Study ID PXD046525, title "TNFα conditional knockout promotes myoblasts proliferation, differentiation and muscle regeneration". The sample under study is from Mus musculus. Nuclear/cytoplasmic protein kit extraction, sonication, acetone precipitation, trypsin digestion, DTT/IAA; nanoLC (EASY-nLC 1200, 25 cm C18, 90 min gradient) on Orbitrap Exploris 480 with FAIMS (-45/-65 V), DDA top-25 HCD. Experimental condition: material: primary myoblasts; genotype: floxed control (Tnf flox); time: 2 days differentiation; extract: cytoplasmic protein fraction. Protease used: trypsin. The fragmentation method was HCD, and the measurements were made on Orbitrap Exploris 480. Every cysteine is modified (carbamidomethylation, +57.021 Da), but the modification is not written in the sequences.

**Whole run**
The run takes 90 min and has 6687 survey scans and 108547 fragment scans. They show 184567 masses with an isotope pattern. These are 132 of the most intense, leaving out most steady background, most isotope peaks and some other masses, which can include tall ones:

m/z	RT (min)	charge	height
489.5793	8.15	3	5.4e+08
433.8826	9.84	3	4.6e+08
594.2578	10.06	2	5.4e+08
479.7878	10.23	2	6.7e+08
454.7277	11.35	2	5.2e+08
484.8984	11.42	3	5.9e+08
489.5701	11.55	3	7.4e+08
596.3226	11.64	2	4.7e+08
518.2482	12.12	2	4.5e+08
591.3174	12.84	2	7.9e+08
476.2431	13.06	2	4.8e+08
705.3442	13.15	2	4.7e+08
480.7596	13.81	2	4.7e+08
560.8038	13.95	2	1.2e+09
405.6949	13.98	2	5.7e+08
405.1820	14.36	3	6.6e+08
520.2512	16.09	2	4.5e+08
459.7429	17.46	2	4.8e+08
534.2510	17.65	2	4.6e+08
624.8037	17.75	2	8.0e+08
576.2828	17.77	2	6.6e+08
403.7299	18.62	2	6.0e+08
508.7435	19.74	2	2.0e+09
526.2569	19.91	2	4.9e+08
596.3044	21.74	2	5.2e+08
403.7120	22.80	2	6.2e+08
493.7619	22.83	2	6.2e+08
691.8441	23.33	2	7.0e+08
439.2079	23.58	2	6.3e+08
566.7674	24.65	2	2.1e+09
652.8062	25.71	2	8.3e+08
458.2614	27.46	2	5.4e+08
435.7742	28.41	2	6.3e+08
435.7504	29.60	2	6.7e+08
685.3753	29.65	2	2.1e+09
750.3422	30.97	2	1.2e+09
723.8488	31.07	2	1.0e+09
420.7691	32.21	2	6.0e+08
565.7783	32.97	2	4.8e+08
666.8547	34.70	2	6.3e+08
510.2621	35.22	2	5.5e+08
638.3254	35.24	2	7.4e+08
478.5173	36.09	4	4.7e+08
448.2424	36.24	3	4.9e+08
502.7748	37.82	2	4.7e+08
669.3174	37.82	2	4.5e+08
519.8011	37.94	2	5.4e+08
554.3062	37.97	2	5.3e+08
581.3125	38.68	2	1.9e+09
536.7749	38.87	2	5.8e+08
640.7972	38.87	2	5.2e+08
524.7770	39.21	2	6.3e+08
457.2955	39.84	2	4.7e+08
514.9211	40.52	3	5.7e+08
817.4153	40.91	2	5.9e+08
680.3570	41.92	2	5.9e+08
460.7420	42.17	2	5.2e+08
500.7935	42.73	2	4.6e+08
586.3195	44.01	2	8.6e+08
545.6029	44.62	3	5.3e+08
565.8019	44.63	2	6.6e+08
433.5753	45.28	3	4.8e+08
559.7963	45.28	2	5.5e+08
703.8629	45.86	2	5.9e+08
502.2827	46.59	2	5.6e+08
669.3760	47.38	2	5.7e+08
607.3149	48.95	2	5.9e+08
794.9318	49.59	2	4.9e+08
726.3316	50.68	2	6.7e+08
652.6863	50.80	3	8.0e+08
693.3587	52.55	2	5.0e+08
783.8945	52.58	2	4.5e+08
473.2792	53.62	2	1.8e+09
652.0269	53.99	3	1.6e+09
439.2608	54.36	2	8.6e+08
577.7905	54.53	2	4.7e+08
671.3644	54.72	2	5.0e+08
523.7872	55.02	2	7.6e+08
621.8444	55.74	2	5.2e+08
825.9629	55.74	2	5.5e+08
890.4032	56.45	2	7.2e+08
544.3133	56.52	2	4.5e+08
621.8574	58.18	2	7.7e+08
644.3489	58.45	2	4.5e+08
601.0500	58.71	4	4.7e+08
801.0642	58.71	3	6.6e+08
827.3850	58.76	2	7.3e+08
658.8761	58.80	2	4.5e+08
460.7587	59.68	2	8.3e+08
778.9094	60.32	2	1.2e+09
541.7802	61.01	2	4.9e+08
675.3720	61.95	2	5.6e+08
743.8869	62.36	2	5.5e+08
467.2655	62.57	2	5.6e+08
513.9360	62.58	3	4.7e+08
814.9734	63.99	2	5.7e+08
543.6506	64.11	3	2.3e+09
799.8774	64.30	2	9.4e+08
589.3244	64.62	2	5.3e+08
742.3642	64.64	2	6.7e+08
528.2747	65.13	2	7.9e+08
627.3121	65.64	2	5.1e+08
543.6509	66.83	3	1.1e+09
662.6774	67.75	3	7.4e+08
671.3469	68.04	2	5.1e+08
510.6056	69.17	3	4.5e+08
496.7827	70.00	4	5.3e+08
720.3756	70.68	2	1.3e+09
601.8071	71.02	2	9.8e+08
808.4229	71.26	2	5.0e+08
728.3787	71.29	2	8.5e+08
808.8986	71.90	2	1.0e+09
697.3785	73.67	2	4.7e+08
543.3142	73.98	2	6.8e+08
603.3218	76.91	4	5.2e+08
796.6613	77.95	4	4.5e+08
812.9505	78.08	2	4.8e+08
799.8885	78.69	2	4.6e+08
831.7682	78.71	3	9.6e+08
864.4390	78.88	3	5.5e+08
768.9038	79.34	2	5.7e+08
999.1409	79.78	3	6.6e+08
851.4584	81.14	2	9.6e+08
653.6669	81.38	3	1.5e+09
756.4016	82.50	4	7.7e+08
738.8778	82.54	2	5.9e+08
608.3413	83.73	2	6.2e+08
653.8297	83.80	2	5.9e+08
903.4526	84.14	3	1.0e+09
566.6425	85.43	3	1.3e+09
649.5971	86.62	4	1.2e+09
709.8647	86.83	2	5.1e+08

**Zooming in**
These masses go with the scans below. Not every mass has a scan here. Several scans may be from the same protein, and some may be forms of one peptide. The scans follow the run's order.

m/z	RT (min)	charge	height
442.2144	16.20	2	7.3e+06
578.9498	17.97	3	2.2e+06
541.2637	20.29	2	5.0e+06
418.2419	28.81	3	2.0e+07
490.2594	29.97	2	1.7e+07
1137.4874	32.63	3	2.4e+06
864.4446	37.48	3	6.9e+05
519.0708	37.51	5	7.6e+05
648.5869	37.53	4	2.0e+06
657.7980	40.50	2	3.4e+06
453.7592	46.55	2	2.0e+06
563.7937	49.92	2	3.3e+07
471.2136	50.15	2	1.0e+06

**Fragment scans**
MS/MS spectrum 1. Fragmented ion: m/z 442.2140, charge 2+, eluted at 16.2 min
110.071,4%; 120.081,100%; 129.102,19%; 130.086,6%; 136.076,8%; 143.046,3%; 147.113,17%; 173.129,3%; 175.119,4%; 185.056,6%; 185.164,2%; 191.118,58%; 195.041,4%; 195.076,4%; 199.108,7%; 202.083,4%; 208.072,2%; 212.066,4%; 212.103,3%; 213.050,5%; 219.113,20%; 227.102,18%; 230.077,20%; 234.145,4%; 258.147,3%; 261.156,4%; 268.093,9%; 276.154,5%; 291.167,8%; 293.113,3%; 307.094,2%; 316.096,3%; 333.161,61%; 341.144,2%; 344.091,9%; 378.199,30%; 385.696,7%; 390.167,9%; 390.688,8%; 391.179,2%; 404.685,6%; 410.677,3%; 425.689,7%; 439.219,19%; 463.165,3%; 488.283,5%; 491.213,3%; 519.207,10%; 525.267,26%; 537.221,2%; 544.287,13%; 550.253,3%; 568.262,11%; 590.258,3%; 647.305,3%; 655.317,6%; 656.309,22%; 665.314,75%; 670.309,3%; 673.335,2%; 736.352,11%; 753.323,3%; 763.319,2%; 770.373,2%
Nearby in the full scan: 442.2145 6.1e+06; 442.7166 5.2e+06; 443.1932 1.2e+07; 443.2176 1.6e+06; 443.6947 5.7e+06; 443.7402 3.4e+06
Best hit: FAPEYEK, near certain
What each peak is:
y1	147.113
y2	276.154
y3	439.219
y4	568.262
y5	665.314
y5²⁺	333.161
y6	736.352
b2	219.113
y1-H2O	129.102
y1-NH3	130.086
y2-H2O	258.147
y4-H2O	550.253
y5-H2O	647.305
b5-H2O	590.258
a2	191.118
int(PE-CO)	199.108
int(PE)	227.102
int(EY)	293.113
int(PEY)	390.167
int(PEYE)	519.207
Imm-F	120.081
Imm-Y	136.076

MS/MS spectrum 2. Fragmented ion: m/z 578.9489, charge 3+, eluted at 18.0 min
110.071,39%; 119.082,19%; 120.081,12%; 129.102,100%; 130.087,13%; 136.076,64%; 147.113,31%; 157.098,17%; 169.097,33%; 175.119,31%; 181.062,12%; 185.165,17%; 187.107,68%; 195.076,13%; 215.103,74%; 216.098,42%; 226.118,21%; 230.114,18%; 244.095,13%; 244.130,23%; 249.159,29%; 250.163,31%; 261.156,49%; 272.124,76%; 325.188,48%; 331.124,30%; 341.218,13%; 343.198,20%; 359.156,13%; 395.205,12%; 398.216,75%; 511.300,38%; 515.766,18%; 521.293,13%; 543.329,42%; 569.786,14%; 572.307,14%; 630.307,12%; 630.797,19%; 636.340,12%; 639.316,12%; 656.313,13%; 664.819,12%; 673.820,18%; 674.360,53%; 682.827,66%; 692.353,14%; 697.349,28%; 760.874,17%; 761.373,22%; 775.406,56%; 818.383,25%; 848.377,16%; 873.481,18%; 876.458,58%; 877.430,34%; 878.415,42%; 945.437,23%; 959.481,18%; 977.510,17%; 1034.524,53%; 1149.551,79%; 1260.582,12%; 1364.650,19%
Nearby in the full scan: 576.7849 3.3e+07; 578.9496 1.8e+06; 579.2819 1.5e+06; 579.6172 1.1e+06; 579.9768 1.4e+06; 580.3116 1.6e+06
Best hit: VDGVSQDGTTTYIHNK, near certain
What each peak is:
y1	147.113
y2	261.156
y3	398.216
y4	511.300
y5	674.360
y6	775.406
y7	876.458
y8	977.510
y9	1034.524
y10	1149.551
y11²⁺	639.316
y12	1364.650
y12²⁺	682.827
y14²⁺	760.874
y15²⁺	818.383
b2	215.103
b3	272.124
y1-H2O	129.102
y1-NH3	130.087
y8-H2O	959.481
y11-NH3	1260.582
y11-H2O²⁺	630.307
y11-NH3²⁺	630.797
y12-H2O²⁺	673.820
a2	187.107
a3	244.130
int(GV)	157.098
int(SQ)	216.098
int(QD)	244.095
int(SQD)	331.124
int(DGVS)	359.156
Imm-H	110.071
Imm-Y	136.076
y14²⁺ M+1	761.373

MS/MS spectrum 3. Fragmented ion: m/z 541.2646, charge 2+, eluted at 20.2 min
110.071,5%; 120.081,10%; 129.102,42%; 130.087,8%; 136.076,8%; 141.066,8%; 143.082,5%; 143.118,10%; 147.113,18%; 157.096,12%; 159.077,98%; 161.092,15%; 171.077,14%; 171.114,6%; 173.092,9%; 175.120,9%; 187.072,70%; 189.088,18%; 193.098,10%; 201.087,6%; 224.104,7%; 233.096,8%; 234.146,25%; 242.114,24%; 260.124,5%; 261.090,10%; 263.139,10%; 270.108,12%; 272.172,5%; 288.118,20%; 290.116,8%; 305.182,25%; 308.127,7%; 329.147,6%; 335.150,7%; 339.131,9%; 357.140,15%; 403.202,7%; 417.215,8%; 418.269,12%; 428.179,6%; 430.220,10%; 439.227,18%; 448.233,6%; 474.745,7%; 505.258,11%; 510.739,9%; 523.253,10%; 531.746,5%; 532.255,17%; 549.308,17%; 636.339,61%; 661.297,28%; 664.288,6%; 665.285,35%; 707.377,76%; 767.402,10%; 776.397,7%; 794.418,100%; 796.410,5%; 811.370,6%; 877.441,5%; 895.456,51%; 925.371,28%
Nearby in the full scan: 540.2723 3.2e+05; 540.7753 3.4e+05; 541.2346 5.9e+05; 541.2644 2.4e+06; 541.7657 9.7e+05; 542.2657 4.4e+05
Best hit: DATSASMLASK, near certain
What each peak is:
y1	147.113
y2	234.146
y3	305.182
y4	418.269
y5	549.308
y6	636.339
y7	707.377
y9	895.456
y9²⁺	448.233
b2	187.072
b3	288.118
y1-H2O	129.102
y1-NH3	130.087
y8-H2O	776.397
y9-H2O	877.441
y9-H2O²⁺	439.227
y10-H2O²⁺	474.745
b3-H2O	270.108
b4-H2O	357.140
b5-H2O	428.179
a2	159.077
a3	260.124
prec-H2O²⁺	532.255
int(TS-CO)	161.092
int(TS-H2O)	171.077
int(AT)	173.092
int(TS)	189.088
int(ASM)	290.116
int(ASML)	403.202

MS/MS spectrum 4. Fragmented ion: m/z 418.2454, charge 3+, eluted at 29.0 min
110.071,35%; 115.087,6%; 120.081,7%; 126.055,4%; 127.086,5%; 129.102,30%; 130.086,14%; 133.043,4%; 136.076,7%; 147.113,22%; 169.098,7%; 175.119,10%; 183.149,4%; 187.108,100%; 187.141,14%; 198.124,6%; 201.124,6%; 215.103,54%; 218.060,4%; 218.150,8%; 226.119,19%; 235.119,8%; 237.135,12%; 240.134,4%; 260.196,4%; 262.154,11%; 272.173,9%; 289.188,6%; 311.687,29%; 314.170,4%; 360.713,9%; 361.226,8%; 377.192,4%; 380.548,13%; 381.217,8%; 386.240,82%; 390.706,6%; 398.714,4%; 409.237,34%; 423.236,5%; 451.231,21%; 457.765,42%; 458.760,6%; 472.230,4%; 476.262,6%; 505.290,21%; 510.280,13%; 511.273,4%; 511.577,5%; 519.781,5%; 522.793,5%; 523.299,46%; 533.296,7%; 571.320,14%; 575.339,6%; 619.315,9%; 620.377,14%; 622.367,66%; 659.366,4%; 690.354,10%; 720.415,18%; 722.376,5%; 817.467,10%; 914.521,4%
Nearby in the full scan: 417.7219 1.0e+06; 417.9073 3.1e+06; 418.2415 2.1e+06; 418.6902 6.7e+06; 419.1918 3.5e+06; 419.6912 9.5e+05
Best hit: IPQPPPITHPR, near certain
What each peak is:
y1	175.119
y2	272.173
y3	409.237
y4	510.280
y6	720.415
y6²⁺	360.713
y7	817.467
y8	914.521
y8²⁺	457.765
y10³⁺	380.548
a2	183.149
Imm-H	110.071

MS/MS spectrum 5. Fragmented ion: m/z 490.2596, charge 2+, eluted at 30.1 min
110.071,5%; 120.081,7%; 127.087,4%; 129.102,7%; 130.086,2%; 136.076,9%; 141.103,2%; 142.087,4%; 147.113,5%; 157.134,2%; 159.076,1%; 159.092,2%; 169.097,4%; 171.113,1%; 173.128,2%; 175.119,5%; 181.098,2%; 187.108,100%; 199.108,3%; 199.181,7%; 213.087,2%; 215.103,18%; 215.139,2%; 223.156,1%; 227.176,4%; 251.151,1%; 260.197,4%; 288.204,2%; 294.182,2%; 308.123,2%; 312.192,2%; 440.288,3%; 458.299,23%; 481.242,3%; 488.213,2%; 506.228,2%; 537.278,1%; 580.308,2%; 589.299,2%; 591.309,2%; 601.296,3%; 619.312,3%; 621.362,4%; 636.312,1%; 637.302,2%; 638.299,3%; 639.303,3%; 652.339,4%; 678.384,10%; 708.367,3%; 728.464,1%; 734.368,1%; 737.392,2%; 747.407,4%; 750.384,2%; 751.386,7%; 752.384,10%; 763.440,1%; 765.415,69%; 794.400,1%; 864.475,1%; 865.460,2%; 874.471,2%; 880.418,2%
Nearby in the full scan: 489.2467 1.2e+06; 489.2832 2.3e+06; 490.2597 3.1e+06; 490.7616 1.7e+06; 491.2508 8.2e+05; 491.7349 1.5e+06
Best hit: DVSGYPTIK, toss-up / DVSGYPTLK, toss-up
What each peak is (best match):
y1	147.113
y2	260.197
y4	458.299
y5	621.362
y6	678.384
y7	765.415
b2	215.103
y1-H2O	129.102
y1-NH3	130.086
y4-H2O	440.288
y7-H2O	747.407
a2	187.108
int(PT-CO)	171.113
int(PT-H2O)	181.098
int(PT)	199.108
int(TI)	215.139
int(PTI-H2O)	294.182
int(SGY)	308.123
int(PTI)	312.192
Imm-Y	136.076

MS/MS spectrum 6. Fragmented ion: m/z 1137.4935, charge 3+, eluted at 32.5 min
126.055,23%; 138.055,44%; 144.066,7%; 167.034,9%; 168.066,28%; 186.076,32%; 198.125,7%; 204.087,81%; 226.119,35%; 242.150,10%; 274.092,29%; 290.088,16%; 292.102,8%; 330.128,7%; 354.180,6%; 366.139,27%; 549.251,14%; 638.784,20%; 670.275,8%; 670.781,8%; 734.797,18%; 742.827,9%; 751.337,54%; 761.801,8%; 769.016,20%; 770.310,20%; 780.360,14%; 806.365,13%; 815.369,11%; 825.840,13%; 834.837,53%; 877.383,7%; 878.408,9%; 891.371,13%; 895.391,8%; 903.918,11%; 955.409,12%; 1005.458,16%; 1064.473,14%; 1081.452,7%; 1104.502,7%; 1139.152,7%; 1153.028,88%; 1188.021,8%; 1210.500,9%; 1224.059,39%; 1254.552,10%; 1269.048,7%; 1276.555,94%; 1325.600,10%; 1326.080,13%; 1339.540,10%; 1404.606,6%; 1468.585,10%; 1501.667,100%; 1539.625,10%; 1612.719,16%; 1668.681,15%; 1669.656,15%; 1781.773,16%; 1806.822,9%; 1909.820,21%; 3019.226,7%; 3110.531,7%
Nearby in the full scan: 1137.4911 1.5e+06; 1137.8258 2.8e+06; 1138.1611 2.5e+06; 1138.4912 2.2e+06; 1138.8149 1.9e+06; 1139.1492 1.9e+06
Best hit: LQGEHSQN[Deamidated]GEEEEAEIQPQPDGEESISDAEK, near certain
What each peak is:
y5	549.251
y8	878.408
y10	1064.473
y12	1276.555
y12²⁺	638.784
y13	1404.606
y14	1501.667
y14²⁺	751.337
y15²⁺	815.369
b2	242.150
b7	780.360
b8	895.391
b10	1081.452
b11	1210.500
b12	1339.540
b12²⁺	670.275
b13	1468.585
b13²⁺	734.797
b14	1539.625
b14²⁺	770.310
b15	1668.681
b15²⁺	834.837
b16	1781.773
b16²⁺	891.371
b17	1909.820
b17²⁺	955.409
y14-NH3²⁺	742.827
y15-NH3	1612.719
y15-H2O²⁺	806.365
b8-H2O	877.383
b14-NH3²⁺	761.801
b15-H2O²⁺	825.840
int(QP-CO)	198.125
int(QP)	226.119
int(EEA)	330.128
int(QPQ)	354.180
b12²⁺ M+1	670.781

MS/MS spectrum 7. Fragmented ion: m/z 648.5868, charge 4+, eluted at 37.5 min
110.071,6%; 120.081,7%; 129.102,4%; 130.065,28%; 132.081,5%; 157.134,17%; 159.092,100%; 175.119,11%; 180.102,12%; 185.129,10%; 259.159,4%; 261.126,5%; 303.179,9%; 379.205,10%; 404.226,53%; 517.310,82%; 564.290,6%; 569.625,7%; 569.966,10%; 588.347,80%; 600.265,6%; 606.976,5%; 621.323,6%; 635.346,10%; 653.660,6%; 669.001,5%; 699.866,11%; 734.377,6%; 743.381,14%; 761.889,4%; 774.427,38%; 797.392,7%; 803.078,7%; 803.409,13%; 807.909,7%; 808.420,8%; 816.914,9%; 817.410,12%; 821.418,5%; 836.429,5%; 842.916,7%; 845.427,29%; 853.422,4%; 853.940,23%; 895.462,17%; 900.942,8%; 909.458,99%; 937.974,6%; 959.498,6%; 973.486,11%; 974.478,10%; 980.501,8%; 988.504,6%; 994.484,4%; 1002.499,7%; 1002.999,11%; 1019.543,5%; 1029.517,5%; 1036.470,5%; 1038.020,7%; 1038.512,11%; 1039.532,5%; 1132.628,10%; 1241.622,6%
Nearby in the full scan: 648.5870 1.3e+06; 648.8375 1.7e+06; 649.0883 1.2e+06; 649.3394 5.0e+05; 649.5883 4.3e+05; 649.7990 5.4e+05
Best hit: LANTQRPTHIHESFGQWAITQR, near certain
What each peak is:
y1	175.119
y2	303.179
y3	404.226
y4	517.310
y4²⁺	259.159
y5	588.347
y6	774.427
y8	959.498
y20³⁺	803.078
b2	185.129
b9	1019.543
b10	1132.628
b11²⁺	635.346
b12²⁺	699.866
b13²⁺	743.381
b14²⁺	816.914
b15²⁺	845.427
b16²⁺	909.458
b17²⁺	1002.499
b18²⁺	1038.020
y6-NH3²⁺	379.205
b13-H2O²⁺	734.377
b14-H2O²⁺	807.909
b15-H2O²⁺	836.429
b16-NH3²⁺	900.942
a2	157.134
Imm-H	110.071
Imm-F	120.081
Imm-W	159.092
y20³⁺ M+1	803.409
b14²⁺ M+1	817.410
b17²⁺ M+1	1002.999

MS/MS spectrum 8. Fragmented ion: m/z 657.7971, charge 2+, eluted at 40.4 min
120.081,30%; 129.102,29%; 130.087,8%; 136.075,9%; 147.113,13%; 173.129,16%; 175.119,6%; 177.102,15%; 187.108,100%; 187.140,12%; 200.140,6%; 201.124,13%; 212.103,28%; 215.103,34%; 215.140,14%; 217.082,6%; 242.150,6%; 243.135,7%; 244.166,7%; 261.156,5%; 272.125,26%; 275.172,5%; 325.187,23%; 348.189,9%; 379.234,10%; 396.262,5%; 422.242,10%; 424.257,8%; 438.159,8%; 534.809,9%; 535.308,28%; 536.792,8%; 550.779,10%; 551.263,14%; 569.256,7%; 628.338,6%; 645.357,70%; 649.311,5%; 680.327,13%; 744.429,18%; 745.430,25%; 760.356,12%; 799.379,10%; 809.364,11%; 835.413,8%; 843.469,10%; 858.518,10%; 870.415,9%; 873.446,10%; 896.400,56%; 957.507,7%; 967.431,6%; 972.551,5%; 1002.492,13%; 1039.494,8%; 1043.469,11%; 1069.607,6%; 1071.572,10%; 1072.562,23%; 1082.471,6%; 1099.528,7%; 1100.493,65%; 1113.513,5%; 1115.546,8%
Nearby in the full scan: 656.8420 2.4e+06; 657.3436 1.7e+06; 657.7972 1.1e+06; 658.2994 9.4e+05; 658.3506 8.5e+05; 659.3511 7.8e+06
Best hit: DVGFSEEEFQK, near certain
What each peak is:
y1	147.113
y2	275.172
y3	422.242
y5	680.327
y6	809.364
y7	896.400
y8	1043.469
y9	1100.493
b2	215.103
b3	272.125
y1-H2O	129.102
y1-NH3	130.087
y9-H2O	1082.471
a2	187.108
Imm-F	120.081
Probable second peptide in the scan: EDPNLVPSISNK, 2+, precursor 656.84. Ions: y2 261.156, y3 348.189, b5 569.256, y6 645.357, y7 744.429

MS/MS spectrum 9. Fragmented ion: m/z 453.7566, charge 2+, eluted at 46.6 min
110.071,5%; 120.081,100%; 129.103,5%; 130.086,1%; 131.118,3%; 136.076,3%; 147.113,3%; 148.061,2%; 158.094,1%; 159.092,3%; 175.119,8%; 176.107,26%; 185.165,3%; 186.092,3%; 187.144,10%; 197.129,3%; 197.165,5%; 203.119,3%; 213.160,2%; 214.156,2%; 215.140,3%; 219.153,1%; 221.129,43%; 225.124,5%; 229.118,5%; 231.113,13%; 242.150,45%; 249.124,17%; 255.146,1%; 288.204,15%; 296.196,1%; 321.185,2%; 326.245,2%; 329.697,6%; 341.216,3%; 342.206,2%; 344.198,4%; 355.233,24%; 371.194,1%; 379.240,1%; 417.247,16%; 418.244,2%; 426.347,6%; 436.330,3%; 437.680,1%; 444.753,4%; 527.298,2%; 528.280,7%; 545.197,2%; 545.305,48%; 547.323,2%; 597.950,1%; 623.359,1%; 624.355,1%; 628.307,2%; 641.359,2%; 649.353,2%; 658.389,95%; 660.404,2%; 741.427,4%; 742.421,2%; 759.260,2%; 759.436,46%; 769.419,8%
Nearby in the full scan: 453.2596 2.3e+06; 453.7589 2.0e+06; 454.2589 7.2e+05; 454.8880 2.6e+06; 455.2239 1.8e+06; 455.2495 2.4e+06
Best hit: FTLQELR, near certain
What each peak is:
y1	175.119
y2	288.204
y3	417.247
y4	545.305
y5	658.389
y5²⁺	329.697
y6	759.436
b2	249.124
y1-NH3	158.094
y4-H2O	527.298
y4-NH3	528.280
y5-NH3	641.359
y5-NH3²⁺	321.185
y6-H2O	741.427
b2-H2O	231.113
b3-H2O	344.198
a2	221.129
prec-H2O²⁺	444.753
int(TL-CO)	187.144
int(TL-H2O)	197.129
int(LQ-CO)	214.156
int(TL)	215.140
int(LQ)	242.150
int(LQE)	371.194
Imm-F	120.081

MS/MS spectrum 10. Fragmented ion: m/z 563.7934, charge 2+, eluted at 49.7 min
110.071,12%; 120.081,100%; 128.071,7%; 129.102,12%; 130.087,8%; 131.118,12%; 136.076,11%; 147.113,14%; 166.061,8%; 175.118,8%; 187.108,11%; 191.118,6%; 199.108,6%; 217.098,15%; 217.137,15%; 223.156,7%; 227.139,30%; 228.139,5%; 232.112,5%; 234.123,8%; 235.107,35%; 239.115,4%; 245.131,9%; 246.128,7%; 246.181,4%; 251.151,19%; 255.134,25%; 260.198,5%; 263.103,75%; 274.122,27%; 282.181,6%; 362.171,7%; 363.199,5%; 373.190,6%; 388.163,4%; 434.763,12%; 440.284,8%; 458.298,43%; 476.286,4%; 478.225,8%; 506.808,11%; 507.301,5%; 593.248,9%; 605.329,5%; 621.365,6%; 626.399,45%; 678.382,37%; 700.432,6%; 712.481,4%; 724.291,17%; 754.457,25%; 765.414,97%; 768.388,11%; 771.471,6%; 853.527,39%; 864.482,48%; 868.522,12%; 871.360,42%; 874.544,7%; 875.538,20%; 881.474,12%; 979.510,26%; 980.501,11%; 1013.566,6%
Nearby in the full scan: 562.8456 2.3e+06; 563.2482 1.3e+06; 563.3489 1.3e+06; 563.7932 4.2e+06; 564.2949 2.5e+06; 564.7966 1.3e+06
Best hit: FDVSGYPTIK, toss-up / FDVSGYPTLK, toss-up
What each peak is (best match):
y1	147.113
y2	260.198
y4	458.298
y5	621.365
y6	678.382
y7	765.414
y8	864.482
y9	979.510
b2	263.103
b3	362.171
y1-H2O	129.102
y1-NH3	130.087
y4-H2O	440.284
a2	235.107
int(VS)	187.108
int(PT)	199.108
Imm-F	120.081
Imm-Y	136.076
Probable second peptide in the scan: LCVQPQLLR, 2+, precursor 563.83. Ions: y1 175.118, b2 274.122, b3 373.190, y5 626.399, y6 754.457, y7 853.527

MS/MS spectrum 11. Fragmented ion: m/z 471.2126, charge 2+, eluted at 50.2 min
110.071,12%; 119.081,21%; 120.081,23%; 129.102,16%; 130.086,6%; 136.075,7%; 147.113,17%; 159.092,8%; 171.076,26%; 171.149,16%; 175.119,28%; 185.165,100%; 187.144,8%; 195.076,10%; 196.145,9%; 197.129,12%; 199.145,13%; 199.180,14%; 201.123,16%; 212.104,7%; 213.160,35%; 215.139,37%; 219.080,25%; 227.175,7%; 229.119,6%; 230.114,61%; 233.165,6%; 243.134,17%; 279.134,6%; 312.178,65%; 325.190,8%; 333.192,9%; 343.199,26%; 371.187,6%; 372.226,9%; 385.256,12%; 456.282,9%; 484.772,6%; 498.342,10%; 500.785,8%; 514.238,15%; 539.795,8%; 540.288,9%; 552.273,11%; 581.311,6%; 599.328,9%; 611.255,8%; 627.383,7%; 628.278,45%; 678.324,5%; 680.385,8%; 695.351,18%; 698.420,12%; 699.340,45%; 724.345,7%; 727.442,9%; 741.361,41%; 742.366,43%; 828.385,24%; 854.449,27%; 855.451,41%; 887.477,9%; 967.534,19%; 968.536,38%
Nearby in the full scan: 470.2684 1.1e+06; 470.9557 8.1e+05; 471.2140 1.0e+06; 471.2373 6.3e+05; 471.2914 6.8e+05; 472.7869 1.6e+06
Best hit: DMNFTWK, very likely
What each peak is:
y1	147.113
y2	333.192
y4	581.311
y5	695.351
y1-H2O	129.102
y1-NH3	130.086
y5-NH3	678.324
a2	219.080
Imm-F	120.081
Imm-W	159.092
Probable second peptide in the scan: VLTQLLLNSDHR, 3+, precursor 470.27. Ions: y1 175.119, b2 213.160, y2 312.178, y4 514.238, y5 628.278, y6 741.361, y7 854.449, y8 967.534

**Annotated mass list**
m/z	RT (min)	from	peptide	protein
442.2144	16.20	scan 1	FAPEYEK	Pdia4
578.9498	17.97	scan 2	VDGVSQDGTTTYIHNK	Tmem181a
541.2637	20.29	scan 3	DATSASMLASK	Pdia4
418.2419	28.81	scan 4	IPQPPPITHPR	Rilpl1
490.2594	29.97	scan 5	DVSGYPTIK (I or L uncertain)	Pdia4
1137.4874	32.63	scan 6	LQGEHSQN[Deamidated]GEEEEAEIQPQPDGEESISDAEK	Rilpl1
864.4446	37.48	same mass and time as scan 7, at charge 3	LANTQRPTHIHESFGQWAITQR	Rilpl1
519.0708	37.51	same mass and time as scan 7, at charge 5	LANTQRPTHIHESFGQWAITQR	Rilpl1
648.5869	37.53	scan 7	LANTQRPTHIHESFGQWAITQR	Rilpl1
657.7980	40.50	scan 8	DVGFSEEEFQK	Rilpl1
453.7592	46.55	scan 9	FTLQELR	Rilpl1 (or a close relative)
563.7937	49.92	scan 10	FDVSGYPTIK (I or L uncertain)	Pdia4
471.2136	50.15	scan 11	DMNFTWK	Tmem181a

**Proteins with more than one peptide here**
- Scans 1, 3, 5 and 10: 4 peptides of Protein disulfide-isomerase A4 (Pdia4, P08003). These scans cover residues 90-96 and 114-134 of its 638 residues.
- Scans 2 and 11: 2 peptides of Transmembrane protein 181A (Tmem181a, A0A338P7C9). These scans cover residues 140-155 and 200-206 of its 515 residues.
- Scans 4, 6, 7, 8 and 9: 5 peptides of RILP-like protein 1 (Rilpl1, Q9JJC6). These scans cover residues 141-151, 254-284, 297-303, 337-347 and 370-391 of its 406 residues. 1 of the peptides could also come from a close relative.